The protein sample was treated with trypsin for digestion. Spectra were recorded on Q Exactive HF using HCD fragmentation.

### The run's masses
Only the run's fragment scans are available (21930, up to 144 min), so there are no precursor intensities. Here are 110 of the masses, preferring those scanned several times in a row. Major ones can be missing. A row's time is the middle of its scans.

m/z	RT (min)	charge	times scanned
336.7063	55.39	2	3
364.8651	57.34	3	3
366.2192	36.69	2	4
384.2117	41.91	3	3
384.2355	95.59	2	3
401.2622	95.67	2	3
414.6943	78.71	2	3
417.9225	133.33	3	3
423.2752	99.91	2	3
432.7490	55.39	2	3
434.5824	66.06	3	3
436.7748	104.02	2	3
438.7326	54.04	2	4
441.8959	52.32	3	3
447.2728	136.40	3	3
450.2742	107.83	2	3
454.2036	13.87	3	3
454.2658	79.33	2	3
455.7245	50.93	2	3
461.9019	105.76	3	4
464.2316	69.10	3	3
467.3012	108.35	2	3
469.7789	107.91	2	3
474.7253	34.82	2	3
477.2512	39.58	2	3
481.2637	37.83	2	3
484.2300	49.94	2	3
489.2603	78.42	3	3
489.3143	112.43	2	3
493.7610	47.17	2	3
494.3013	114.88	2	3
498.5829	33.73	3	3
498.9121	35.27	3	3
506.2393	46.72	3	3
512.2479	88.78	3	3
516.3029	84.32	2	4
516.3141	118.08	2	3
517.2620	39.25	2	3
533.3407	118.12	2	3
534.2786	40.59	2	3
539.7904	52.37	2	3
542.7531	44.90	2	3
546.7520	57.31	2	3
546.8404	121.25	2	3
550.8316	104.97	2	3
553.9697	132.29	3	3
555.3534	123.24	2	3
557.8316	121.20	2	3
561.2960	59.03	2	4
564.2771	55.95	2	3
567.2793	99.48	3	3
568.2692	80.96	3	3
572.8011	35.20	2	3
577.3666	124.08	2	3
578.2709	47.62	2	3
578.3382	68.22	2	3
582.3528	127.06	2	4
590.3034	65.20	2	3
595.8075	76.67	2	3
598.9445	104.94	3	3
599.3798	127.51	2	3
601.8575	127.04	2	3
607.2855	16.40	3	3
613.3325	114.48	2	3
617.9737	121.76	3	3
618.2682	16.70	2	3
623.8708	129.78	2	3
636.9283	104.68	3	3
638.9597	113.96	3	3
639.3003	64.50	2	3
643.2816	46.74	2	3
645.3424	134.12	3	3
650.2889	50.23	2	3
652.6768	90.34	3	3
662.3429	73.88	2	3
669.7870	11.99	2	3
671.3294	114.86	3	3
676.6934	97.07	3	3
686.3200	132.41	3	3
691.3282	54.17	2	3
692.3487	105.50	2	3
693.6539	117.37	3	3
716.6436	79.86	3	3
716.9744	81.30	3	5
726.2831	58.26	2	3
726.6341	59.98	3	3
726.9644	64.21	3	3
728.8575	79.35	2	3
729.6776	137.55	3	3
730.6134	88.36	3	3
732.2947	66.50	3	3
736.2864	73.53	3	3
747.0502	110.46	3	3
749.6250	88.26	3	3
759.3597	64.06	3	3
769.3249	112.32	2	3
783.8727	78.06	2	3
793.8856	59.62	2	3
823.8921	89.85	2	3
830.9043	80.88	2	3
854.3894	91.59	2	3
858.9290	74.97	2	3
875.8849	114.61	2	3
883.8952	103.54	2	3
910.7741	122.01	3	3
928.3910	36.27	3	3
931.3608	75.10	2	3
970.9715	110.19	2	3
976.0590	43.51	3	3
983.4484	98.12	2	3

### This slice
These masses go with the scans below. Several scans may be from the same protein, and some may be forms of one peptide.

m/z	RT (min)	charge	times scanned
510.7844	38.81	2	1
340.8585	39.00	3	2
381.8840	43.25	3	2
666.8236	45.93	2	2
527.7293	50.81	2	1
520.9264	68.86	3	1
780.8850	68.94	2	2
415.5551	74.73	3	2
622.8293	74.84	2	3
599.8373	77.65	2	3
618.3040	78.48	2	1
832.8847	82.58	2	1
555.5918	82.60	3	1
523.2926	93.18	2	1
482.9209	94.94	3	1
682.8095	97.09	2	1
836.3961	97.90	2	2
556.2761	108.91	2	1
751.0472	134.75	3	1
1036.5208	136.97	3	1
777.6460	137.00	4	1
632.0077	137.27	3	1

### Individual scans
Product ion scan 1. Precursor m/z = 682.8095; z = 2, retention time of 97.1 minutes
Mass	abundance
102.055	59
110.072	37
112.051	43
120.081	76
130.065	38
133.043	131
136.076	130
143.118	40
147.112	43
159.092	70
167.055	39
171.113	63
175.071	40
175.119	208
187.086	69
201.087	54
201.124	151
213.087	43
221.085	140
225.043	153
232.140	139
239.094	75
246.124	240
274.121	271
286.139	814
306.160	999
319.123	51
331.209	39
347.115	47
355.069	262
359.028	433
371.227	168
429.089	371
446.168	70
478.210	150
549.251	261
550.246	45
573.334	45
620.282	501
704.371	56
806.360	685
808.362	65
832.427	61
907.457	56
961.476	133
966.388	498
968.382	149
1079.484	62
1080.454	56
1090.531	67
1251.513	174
Match: IGDLC[+57.0215]WAAGDMR
Probability correct: 0.99
Peak annotations: 133.043 imm. C(cam), 143.118 a2+, 159.092 imm. W, 171.113 b2+, 175.119 y1+, 286.139 b3+, 306.160 y2+, 319.123 internal C[+57.0215]W-CO, 347.115 internal C[+57.0215]W, 446.168 internal GDLC[+57.0215], 478.210 y4+, 620.282 y6+, 806.360 y7+, 966.388 y8+, 1079.484 y9+, 1251.513 y11+
Probable co-eluting peptide: SWEEQMIEVGR, 2+, precursor 682.32. Ions: 232.140 y2+, 274.121 b2+, 331.209 y3+, 573.334 y5+, 704.371 y6+, 961.476 y8+

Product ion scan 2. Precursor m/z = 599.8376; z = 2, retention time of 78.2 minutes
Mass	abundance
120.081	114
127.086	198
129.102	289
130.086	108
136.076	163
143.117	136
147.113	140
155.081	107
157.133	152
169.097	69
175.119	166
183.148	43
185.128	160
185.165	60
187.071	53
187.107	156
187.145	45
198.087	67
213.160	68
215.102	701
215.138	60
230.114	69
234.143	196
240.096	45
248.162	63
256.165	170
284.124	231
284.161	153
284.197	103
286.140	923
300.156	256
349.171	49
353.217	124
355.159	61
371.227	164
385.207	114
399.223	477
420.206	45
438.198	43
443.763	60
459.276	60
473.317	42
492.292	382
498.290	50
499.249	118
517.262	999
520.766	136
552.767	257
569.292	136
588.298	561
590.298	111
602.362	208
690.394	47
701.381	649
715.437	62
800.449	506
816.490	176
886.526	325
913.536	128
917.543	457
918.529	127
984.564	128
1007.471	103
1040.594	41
Match: VDALVLAPADSK
Probability correct: 0.99
Peak annotations: 129.102 y1-H2O+, 130.086 y1-NH3+, 147.113 y1+, 157.133 internal AL-CO, 169.097 internal AP, 185.128 internal AL, 185.165 internal LV-CO, 187.071 internal DA, 187.107 a2+, 213.160 internal LV, 215.102 b2+, 234.143 y2+, 284.124 internal PAD, 284.197 internal ALV, 286.140 b3+, 300.156 internal DAL, 349.171 y3+, 353.217 internal LAPA, 355.159 internal APAD, 371.227 a4+, 399.223 b4+, 420.206 y4+, 498.290 b5+, 499.249 y5-H2O+, 517.262 y5+, 588.298 y6+, 701.381 y7+, 800.449 y8+, 913.536 y9+, 984.564 y10+

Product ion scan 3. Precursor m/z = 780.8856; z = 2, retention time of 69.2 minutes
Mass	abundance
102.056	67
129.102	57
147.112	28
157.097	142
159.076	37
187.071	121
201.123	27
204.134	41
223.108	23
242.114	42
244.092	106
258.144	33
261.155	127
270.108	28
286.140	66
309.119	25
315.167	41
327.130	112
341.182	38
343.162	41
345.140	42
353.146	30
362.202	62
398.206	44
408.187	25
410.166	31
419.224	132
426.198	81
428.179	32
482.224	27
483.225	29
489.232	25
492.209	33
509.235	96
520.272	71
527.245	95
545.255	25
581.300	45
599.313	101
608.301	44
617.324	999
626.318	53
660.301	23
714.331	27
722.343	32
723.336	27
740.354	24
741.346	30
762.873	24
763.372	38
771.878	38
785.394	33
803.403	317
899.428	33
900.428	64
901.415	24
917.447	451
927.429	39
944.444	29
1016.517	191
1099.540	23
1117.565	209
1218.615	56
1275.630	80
Match: VGEGTTVNWPTGTGGK
Probability correct: 0.99
Peak annotations: 102.056 imm. E, 129.102 a2+, 147.112 y1+, 157.097 b2+, 159.076 internal GT, 187.071 internal GE, 201.123 internal TV, 204.134 y2+, 244.092 internal GEG, 258.144 a3+, 261.155 y3+, 286.140 b3+, 315.167 a4+, 343.162 b4+, 345.140 internal GEGT, 362.202 y4+, 419.224 y5+, 426.198 b5-H2O+, 520.272 y6+, 527.245 b6-H2O+, 545.255 b6+, 599.313 y7-H2O+, 617.324 y7+, 626.318 b7-H2O+, 722.343 y15-H2O++, 740.354 b8-H2O+, 741.346 b8-NH3+, 771.878 precursor-H2O++, 785.394 y8-H2O+, 803.403 y8+, 899.428 y9-H2O+, 900.428 y9-NH3+, 917.447 y9+, 944.444 b9+, 1016.517 y10+, 1117.565 y11+, 1218.615 y12+, 1275.630 y13+

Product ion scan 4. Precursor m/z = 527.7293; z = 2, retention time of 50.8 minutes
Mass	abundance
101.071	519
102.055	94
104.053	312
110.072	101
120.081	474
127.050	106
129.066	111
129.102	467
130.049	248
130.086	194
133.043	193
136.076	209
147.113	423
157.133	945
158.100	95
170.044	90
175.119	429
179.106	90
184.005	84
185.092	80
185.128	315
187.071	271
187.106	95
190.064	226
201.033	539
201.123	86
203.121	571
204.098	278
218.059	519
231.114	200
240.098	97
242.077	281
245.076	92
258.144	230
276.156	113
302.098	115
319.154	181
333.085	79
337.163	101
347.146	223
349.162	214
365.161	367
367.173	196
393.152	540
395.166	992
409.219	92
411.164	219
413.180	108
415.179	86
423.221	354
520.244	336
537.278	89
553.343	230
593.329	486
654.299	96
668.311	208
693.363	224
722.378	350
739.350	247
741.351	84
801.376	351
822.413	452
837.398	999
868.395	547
Match: GC[+57.0215]DEGLFEK
Probability correct: 0.99
Peak annotations: 102.055 imm. E, 120.081 imm. F, 129.102 y1-H2O+, 130.086 y1-NH3+, 133.043 imm. C(cam), 147.113 y1+, 190.064 a2+, 218.059 b2+, 258.144 y2-H2O+, 276.156 y2+, 302.098 internal DEG, 333.085 b3+, 415.179 internal DEGL, 423.221 y3+, 593.329 y5+, 722.378 y6+, 837.398 y7+

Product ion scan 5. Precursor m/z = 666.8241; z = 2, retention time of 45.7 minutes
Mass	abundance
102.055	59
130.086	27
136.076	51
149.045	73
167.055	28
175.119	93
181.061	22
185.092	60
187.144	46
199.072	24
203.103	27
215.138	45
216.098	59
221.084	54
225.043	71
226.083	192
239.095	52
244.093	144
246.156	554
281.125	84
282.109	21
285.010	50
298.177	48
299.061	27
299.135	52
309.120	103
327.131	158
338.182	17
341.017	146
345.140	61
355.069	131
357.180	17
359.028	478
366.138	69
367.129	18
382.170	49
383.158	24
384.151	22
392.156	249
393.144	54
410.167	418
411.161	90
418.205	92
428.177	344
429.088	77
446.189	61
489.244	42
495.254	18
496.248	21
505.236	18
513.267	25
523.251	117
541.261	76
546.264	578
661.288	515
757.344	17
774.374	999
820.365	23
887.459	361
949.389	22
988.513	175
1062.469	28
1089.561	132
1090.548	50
Match: ENTTIIDGAGDAR
Probability correct: 0.99
Peak annotations: 102.055 a1+, 175.119 y1+, 185.092 internal TT-H2O, 187.144 internal TI-CO, 203.103 internal TT, 215.138 internal TI, 216.098 a2+, 226.083 b2-H2O+, 244.093 b2+, 246.156 y2+, 327.131 b3-H2O+, 345.140 b3+, 357.180 internal IDGA, 418.205 y4+, 428.177 b4-H2O+, 446.189 b4+, 489.244 y5+, 541.261 b5-H2O+, 546.264 y6+, 661.288 y7+, 757.344 y8-NH3+, 774.374 y8+, 887.459 y9+, 988.513 y10+, 1089.561 y11+

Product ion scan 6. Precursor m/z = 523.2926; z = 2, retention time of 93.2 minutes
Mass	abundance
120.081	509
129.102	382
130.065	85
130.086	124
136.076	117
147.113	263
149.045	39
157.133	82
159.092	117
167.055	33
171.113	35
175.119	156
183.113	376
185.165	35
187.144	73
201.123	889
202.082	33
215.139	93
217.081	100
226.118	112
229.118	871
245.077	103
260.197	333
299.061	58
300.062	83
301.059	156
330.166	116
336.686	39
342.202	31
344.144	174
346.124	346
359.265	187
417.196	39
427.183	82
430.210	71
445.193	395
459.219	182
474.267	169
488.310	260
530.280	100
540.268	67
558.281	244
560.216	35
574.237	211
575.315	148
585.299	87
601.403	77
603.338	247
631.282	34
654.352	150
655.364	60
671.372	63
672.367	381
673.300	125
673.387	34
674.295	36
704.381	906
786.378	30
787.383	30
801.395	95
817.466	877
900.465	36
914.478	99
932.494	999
Match: IDITDEVLK
Probability correct: 0.99
Peak annotations: 129.102 y1-H2O+, 130.086 y1-NH3+, 147.113 y1+, 187.144 internal IT-CO, 201.123 a2+, 215.139 internal IT, 217.081 internal TD, 229.118 b2+, 245.077 internal DE, 260.197 y2+, 330.166 internal DIT, 342.202 b3+, 344.144 internal DEV, 346.124 internal TDE, 359.265 y3+, 445.193 internal DITD, 488.310 y4+, 530.280 a5+, 540.268 b5-H2O+, 558.281 b5+, 603.338 y5+, 704.381 y6+, 817.466 y7+, 914.478 y8-H2O+, 932.494 y8+
Probable co-eluting peptide: DKWSNFDPTGLER, 3+, precursor 522.25. Ions: 175.119 y1+, 430.210 b3+, 474.267 y4+, 575.315 y5+, 631.282 b5+, 672.367 y6+

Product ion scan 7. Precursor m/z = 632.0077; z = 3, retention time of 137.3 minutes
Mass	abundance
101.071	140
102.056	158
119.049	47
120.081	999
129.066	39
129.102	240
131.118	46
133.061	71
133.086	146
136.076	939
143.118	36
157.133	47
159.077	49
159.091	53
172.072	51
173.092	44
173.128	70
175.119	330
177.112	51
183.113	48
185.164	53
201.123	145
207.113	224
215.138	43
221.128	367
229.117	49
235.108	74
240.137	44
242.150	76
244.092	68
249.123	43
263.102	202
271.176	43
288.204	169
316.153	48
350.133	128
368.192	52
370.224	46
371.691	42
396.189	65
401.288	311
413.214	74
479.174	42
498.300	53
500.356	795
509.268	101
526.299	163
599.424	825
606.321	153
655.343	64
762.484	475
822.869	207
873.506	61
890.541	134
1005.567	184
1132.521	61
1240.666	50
Match: LQGNIESFDQYVVLLR
Probability correct: 0.99
Peak annotations: 101.071 imm. Q, 102.056 imm. E, 120.081 imm. F, 136.076 imm. Y, 172.072 internal GN, 175.119 y1+, 207.113 internal SF-CO, 235.108 internal SF, 242.150 b2+, 244.092 internal DQ, 263.102 internal FD, 271.176 a3+, 288.204 y2+, 350.133 internal SFD, 396.189 b4-NH3+, 401.288 y3+, 413.214 b4+, 479.174 internal ESFD, 498.300 a5+, 500.356 y4+, 509.268 b5-NH3+, 526.299 b5+, 599.424 y5+, 655.343 b6+, 762.484 y6+, 890.541 y7+, 1005.567 y8+, 1132.521 b10+

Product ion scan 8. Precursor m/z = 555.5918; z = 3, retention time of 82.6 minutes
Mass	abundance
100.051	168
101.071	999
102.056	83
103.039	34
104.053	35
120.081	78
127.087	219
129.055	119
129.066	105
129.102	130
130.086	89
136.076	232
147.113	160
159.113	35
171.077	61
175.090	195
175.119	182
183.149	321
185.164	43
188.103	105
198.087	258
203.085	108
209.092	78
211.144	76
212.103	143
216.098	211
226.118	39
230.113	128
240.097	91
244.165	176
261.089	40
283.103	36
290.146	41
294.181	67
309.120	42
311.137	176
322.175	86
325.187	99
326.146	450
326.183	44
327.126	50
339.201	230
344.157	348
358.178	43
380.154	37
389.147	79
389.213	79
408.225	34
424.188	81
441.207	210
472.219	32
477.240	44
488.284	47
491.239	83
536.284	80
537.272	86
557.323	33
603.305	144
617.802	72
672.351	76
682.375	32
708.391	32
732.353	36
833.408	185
Match: AMMEQLQTEDVVDR
Probability correct: 0.90
Peak annotations: 101.071 imm. Q, 102.056 imm. E, 104.053 imm. M, 175.090 a2+, 175.119 y1+, 203.085 b2+, 290.146 y2+, 389.213 y3+, 472.219 y8-H2O++, 488.284 y4+, 603.305 y5+, 732.353 y6+, 833.408 y7+

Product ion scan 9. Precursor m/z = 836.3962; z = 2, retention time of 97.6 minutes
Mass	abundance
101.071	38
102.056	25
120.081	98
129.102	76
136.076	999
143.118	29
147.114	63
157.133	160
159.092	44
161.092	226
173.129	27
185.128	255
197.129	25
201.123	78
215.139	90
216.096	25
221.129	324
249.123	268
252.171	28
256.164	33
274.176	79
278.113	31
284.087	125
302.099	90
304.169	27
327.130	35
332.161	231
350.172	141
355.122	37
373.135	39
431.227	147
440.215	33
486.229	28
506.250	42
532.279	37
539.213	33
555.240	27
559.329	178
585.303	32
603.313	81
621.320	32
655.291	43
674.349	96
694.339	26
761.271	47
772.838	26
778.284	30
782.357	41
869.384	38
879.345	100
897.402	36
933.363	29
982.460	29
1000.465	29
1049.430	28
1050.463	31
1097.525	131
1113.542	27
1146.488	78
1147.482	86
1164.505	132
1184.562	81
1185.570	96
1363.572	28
Match: EGDAISPYYDPMIAK picked at isotope +2
Probability correct: 0.99
Peak annotations: 102.056 a1+, 129.102 y1-H2O+, 136.076 imm. Y, 147.114 y1+, 201.123 y2-NH3+, 284.087 b3-H2O+, 302.099 b3+, 355.122 b4-H2O+, 373.135 b4+, 539.213 internal PYYD, 555.240 b6-H2O+, 559.329 y5+, 674.349 y6+, 982.460 y8-H2O+, 1000.465 y8+, 1097.525 y9+, 1184.562 y10+, 1185.570 y10+ iso1

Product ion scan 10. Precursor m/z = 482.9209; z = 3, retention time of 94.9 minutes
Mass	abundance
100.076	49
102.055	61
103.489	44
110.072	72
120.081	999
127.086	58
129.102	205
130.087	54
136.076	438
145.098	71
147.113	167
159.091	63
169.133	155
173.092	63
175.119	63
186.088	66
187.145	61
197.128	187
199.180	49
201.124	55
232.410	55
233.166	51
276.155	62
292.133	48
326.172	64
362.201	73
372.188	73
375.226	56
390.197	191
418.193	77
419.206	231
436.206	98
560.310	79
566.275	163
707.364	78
Match: ATPVELEFGQVEK
Probability correct: 0.99
Peak annotations: 102.055 imm. E, 120.081 imm. F, 129.102 y1-H2O+, 130.087 y1-NH3+, 145.098 a2+, 147.113 y1+, 173.092 b2+, 276.155 y2+, 326.172 internal PVE, 375.226 y3+, 560.310 y5+, 707.364 y6+

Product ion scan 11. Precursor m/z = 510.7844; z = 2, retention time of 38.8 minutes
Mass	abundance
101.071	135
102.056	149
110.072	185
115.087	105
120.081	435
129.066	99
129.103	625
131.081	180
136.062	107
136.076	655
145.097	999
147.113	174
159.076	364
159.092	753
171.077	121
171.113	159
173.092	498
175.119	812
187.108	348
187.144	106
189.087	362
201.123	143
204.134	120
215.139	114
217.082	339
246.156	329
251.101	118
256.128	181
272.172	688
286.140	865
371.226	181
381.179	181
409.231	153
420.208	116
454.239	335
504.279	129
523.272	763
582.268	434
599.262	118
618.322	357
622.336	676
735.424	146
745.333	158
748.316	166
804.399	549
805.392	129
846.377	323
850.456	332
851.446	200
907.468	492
Match: LGDLVNHPR
Probability correct: 0.99
Peak annotations: 110.072 imm. H, 171.113 b2+, 175.119 y1+, 272.172 y2+, 286.140 b3+, 409.231 y3+, 454.239 y8++, 523.272 y4+, 622.336 y5+, 735.424 y6+, 850.456 y7+, 907.468 y8+

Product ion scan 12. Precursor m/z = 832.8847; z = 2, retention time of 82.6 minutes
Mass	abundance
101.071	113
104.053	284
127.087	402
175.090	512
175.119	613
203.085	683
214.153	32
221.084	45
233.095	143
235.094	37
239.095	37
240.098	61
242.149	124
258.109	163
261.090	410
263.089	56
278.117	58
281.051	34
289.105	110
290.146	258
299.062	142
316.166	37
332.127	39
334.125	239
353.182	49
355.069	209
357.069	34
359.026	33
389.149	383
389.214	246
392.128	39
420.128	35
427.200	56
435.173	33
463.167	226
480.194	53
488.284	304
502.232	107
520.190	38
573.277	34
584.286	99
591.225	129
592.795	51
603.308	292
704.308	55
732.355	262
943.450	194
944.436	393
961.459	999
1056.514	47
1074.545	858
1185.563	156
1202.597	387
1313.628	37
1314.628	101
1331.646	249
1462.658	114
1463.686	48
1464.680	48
Same neutral mass as scan 8, in a different charge state and at about the same time. The peaks in common include that scan's b2+, y1+, y2+, y3+, y4+, y5+ and y6+.
Match: AMMEQLQTEDVVDR
Probability correct: 0.99
Peak annotations: 101.071 imm. Q, 104.053 imm. M, 175.090 a2+, 175.119 y1+, 203.085 b2+, 214.153 internal QL-CO, 233.095 internal ME-CO, 235.094 internal MM-CO, 240.098 internal EQ-H2O, 242.149 internal QL, 258.109 internal EQ, 261.090 internal ME, 263.089 internal MM, 290.146 y2+, 334.125 b3+, 389.149 internal MEQ, 389.214 y3+, 392.128 internal MME, 435.173 a4+, 463.167 b4+, 488.284 y4+, 502.232 internal MEQL, 520.190 internal MMEQ, 591.225 b5+, 592.795 y10-H2O++, 603.308 y5+, 704.308 b6+, 732.355 y6+, 943.450 y8-H2O+, 944.436 y8-NH3+, 961.459 y8+, 1074.545 y9+, 1185.563 y10-NH3+, 1202.597 y10+, 1313.628 y11-H2O+, 1314.628 y11-NH3+, 1331.646 y11+

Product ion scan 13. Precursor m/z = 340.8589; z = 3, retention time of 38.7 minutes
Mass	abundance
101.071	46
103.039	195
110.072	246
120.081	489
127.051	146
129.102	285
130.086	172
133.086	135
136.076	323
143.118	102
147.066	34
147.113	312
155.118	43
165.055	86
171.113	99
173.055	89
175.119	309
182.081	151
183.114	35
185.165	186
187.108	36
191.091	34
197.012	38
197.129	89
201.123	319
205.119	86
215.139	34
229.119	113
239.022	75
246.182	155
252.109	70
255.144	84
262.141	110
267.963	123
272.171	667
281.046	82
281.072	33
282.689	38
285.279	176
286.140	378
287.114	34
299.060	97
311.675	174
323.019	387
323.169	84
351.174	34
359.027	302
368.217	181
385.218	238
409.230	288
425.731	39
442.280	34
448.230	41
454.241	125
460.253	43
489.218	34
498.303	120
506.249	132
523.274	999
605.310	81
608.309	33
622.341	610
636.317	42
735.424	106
The same neutral mass as scan 11, at another charge and at about the same time. Recurring here: that scan's b3+, y1+, y2+, y3+, y4+, y5+, y6+ and y8++.
Match: LGDLVNHPR
Probability correct: 0.99
Peak annotations: 110.072 imm. H, 143.118 a2+, 171.113 b2+, 173.055 internal GD, 175.119 y1+, 201.123 internal DL-CO, 205.119 y3++, 229.119 internal DL, 252.109 internal NH, 255.144 y2-NH3+, 262.141 y4++, 272.171 y2+, 286.140 b3+, 311.675 y5++, 368.217 y6++, 409.230 y3+, 425.731 y7++, 448.230 internal VNHP, 454.241 y8++, 506.249 y4-NH3+, 523.274 y4+, 605.310 y5-NH3+, 622.341 y5+, 735.424 y6+

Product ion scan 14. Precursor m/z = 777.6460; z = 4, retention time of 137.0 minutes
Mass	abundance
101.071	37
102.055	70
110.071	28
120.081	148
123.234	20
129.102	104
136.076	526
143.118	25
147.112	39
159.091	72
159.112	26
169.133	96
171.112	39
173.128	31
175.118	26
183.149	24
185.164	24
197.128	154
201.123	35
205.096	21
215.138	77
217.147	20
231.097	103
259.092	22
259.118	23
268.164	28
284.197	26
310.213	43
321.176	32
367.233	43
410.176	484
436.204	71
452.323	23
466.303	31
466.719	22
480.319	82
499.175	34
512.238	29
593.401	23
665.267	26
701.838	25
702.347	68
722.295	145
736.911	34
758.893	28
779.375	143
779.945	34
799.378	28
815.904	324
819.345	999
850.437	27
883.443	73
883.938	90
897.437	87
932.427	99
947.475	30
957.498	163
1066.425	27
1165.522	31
Match: LGIPVIGVVDTNHSPEGIDYVIPGNDDSSK
Probability correct: 0.90
Peak annotations: 102.055 imm. E, 110.071 imm. H, 129.102 y1-H2O+, 136.076 imm. Y, 143.118 a2+, 147.112 y1+, 169.133 internal PV-CO, 171.112 b2+, 197.128 internal PV, 268.164 internal GIP, 284.197 b3+, 310.213 internal IPV, 321.176 y3+, 367.233 internal GIPV, 410.176 y8++, 436.204 y4+, 452.323 a5+, 466.303 internal PVIGV, 466.719 y9++, 480.319 b5+, 499.175 internal PGNDD, 512.238 internal PEGID, 593.401 b6+, 665.267 y6+, 722.295 y7+, 819.345 y8+, 932.427 y9+, 957.498 b19++

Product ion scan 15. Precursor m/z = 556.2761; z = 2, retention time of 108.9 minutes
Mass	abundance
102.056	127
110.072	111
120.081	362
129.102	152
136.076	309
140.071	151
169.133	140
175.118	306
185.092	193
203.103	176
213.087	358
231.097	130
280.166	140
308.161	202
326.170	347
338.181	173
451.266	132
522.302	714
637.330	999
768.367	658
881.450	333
Match: ETLMDALYR
Probability correct: 0.99
Peak annotations: 102.056 a1+, 136.076 imm. Y, 175.118 y1+, 203.103 a2+, 213.087 b2-H2O+, 231.097 b2+, 326.170 b3-H2O+, 338.181 y2+, 451.266 y3+, 522.302 y4+, 637.330 y5+, 768.367 y6+, 881.450 y7+

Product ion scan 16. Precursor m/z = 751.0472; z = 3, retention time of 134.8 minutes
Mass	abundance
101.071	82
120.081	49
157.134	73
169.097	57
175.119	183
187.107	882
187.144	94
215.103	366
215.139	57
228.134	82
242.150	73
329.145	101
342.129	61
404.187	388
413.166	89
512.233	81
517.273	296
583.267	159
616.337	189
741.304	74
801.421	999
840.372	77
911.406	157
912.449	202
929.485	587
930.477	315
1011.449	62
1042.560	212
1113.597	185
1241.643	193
Match: DVNPDEAVAVGAAIQGQVLGGDR
Probability correct: 0.99
Peak annotations: 101.071 imm. Q, 175.119 y1+, 187.107 a2+, 215.103 b2+, 228.134 internal QV, 242.150 internal IQ, 329.145 b3+, 342.129 internal PDE, 404.187 y4+, 413.166 internal PDEA, 512.233 internal PDEAV, 517.273 y5+, 616.337 y6+, 741.304 b7+, 801.421 y8+, 840.372 b8+, 911.406 b9+, 912.449 y9-NH3+, 929.485 y9+, 1042.560 y10+, 1113.597 y11+, 1241.643 y13+

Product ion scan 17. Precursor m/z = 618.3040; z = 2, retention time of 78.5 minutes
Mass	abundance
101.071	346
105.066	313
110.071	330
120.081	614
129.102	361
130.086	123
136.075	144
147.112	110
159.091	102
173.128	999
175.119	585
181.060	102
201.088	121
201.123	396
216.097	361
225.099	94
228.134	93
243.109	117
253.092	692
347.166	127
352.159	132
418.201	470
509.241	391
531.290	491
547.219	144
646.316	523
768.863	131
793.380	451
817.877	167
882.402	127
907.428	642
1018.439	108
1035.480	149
Match: SLQNFDIAGDR
Probability correct: 0.99
Peak annotations: 101.071 imm. Q, 120.081 imm. F, 173.128 a2+, 175.119 y1+, 201.123 b2+, 243.109 internal QN, 347.166 y3+, 418.201 y4+, 509.241 y9-H2O++, 531.290 y5+, 646.316 y6+, 793.380 y7+, 907.428 y8+, 1035.480 y9+

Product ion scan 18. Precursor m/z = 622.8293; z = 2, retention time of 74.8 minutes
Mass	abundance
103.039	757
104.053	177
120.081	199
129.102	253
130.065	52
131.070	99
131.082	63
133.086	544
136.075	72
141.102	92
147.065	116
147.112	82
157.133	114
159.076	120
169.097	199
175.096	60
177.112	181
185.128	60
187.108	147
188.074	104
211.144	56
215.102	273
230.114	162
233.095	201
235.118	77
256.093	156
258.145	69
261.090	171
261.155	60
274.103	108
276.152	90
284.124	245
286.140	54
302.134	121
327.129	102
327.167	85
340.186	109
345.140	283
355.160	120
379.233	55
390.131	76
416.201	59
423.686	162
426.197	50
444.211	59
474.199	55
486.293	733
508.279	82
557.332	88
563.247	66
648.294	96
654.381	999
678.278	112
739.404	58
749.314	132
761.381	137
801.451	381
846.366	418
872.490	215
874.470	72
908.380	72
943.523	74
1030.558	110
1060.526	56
Match: LAGELLEASEGR
Probability correct: 0.90
Peak annotations: 157.133 a2+, 185.128 b2+, 648.294 y6+, 761.381 y7+, 874.470 y8+, 1060.526 y10+

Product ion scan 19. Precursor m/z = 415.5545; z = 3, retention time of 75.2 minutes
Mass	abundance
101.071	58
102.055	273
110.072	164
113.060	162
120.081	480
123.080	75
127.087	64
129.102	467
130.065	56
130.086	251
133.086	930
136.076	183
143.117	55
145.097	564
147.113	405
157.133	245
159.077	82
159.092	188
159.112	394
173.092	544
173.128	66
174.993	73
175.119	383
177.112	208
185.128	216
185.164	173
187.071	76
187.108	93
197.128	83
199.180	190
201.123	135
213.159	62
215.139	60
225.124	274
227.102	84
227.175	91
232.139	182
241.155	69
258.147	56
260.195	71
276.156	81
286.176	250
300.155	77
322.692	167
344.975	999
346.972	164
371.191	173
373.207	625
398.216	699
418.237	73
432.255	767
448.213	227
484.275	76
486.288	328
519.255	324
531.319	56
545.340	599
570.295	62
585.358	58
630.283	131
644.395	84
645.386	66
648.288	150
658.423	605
Match: LAGELLEASEGR
Probability correct: 0.90
Peak annotations: 102.055 imm. E, 157.133 a2+, 175.119 y1+, 185.128 b2+, 232.139 y2+, 371.191 b4+, 448.213 y4+, 484.275 b5+, 519.255 y5+, 630.283 y6-H2O+, 648.288 y6+
Probable co-eluting peptide: TALLGLSR, 2+, precursor 415.76. Ions: 173.092 b2+, 286.176 b3+, 432.255 y4+, 545.340 y5+, 658.423 y6+

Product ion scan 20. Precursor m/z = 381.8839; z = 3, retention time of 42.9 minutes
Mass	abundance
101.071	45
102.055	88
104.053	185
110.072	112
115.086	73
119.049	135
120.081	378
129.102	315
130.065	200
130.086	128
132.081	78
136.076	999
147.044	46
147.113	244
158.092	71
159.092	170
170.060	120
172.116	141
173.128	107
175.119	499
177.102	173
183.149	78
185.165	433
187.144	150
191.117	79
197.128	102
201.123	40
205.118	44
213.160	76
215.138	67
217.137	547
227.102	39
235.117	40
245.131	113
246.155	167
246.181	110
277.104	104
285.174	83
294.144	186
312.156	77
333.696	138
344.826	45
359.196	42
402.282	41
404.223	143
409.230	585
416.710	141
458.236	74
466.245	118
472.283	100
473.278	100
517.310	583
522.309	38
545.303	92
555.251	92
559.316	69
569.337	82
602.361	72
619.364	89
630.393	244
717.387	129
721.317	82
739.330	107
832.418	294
Match: none found

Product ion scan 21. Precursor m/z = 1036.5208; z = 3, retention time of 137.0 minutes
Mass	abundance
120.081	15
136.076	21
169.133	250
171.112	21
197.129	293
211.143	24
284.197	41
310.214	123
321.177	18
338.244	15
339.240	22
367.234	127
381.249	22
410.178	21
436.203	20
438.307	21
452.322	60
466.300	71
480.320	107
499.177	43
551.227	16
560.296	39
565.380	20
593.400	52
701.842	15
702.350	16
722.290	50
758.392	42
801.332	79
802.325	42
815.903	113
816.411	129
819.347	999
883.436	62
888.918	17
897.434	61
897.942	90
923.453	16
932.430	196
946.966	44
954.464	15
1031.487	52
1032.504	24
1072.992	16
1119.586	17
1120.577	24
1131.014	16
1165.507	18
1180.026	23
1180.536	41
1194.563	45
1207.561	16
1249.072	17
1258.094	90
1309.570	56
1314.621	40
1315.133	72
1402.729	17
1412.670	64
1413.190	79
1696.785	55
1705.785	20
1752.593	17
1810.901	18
Same neutral mass as scan 14, at another charge and at about the same time. Recurring here: that scan's b5+, b6+, y3+, y4+, y7+, y8+, y8++ and y9+.
Match: LGIPVIGVVDTNHSPEGIDYVIPGNDDSSK
Probability correct: 0.99
Peak annotations: 136.076 imm. Y, 169.133 internal PV-CO, 171.112 b2+, 197.129 internal PV, 211.143 internal IP, 284.197 b3+, 310.214 internal IPV, 321.177 y3+, 367.234 internal GIPV, 381.249 b4+, 410.178 y8++, 436.203 y4+, 452.322 a5+, 466.300 internal PVIGV, 480.320 b5+, 499.177 internal PGNDD, 551.227 y5+, 593.400 b6+, 722.290 y7+, 801.332 y8-H2O+, 802.325 y8-NH3+, 819.347 y8+, 932.430 y9+, 1031.487 y10+, 1072.992 y20++, 1180.026 y22++, 1180.536 y22++ iso1, 1194.563 y11+, 1249.072 y24-H2O++, 1258.094 y24++, 1309.570 y12+, 1314.621 y25++, 1315.133 y25++ iso1, 1412.670 y27++, 1705.785 y16+

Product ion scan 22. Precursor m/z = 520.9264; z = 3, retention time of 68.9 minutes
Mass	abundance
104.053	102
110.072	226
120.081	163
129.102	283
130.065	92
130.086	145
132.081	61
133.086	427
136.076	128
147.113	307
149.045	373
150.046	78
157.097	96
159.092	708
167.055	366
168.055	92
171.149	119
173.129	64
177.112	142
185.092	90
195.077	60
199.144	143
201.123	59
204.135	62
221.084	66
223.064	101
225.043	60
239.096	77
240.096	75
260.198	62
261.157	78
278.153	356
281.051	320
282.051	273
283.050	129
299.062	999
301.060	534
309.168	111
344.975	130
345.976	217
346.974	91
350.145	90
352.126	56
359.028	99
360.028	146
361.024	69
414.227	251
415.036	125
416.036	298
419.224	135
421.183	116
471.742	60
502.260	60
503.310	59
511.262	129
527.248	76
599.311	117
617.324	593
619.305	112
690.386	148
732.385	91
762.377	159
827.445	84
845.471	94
Same neutral mass as scan 3, in a different charge state and at about the same time. The peaks in common include that scan's b2+, y1+, y2+, y3+, y5+ and y7+.
Match: VGEGTTVNWPTGTGGK
Probability correct: 0.90
Peak annotations: 129.102 a2+, 130.086 y1-NH3+, 147.113 y1+, 157.097 b2+, 159.092 imm. W, 204.135 y2+, 261.157 y3+, 309.168 y7++, 419.224 y5+, 502.260 y6-H2O+, 527.248 b6-H2O+, 599.311 y7-H2O+, 617.324 y7+

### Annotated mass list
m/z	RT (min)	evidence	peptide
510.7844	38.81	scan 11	LGDLVNHPR
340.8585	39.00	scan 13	LGDLVNHPR
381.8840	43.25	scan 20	not assigned
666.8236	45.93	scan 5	ENTTIIDGAGDAR
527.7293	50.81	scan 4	GC[+57.0215]DEGLFEK
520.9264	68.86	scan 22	VGEGTTVNWPTGTGGK
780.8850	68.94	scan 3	VGEGTTVNWPTGTGGK
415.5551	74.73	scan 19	LAGELLEASEGR
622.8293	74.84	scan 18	LAGELLEASEGR
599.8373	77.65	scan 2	VDALVLAPADSK
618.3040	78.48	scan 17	SLQNFDIAGDR
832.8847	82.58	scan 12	AMMEQLQTEDVVDR
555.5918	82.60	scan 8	AMMEQLQTEDVVDR
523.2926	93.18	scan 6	IDITDEVLK
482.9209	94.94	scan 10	ATPVELEFGQVEK
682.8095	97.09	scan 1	IGDLC[+57.0215]WAAGDMR
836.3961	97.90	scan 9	EGDAISPYYDPMIAK picked at isotope +2
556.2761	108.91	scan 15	ETLMDALYR
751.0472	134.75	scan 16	DVNPDEAVAVGAAIQGQVLGGDR
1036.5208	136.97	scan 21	LGIPVIGVVDTNHSPEGIDYVIPGNDDSSK
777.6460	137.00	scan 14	LGIPVIGVVDTNHSPEGIDYVIPGNDDSSK
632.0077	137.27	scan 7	LQGNIESFDQYVVLLR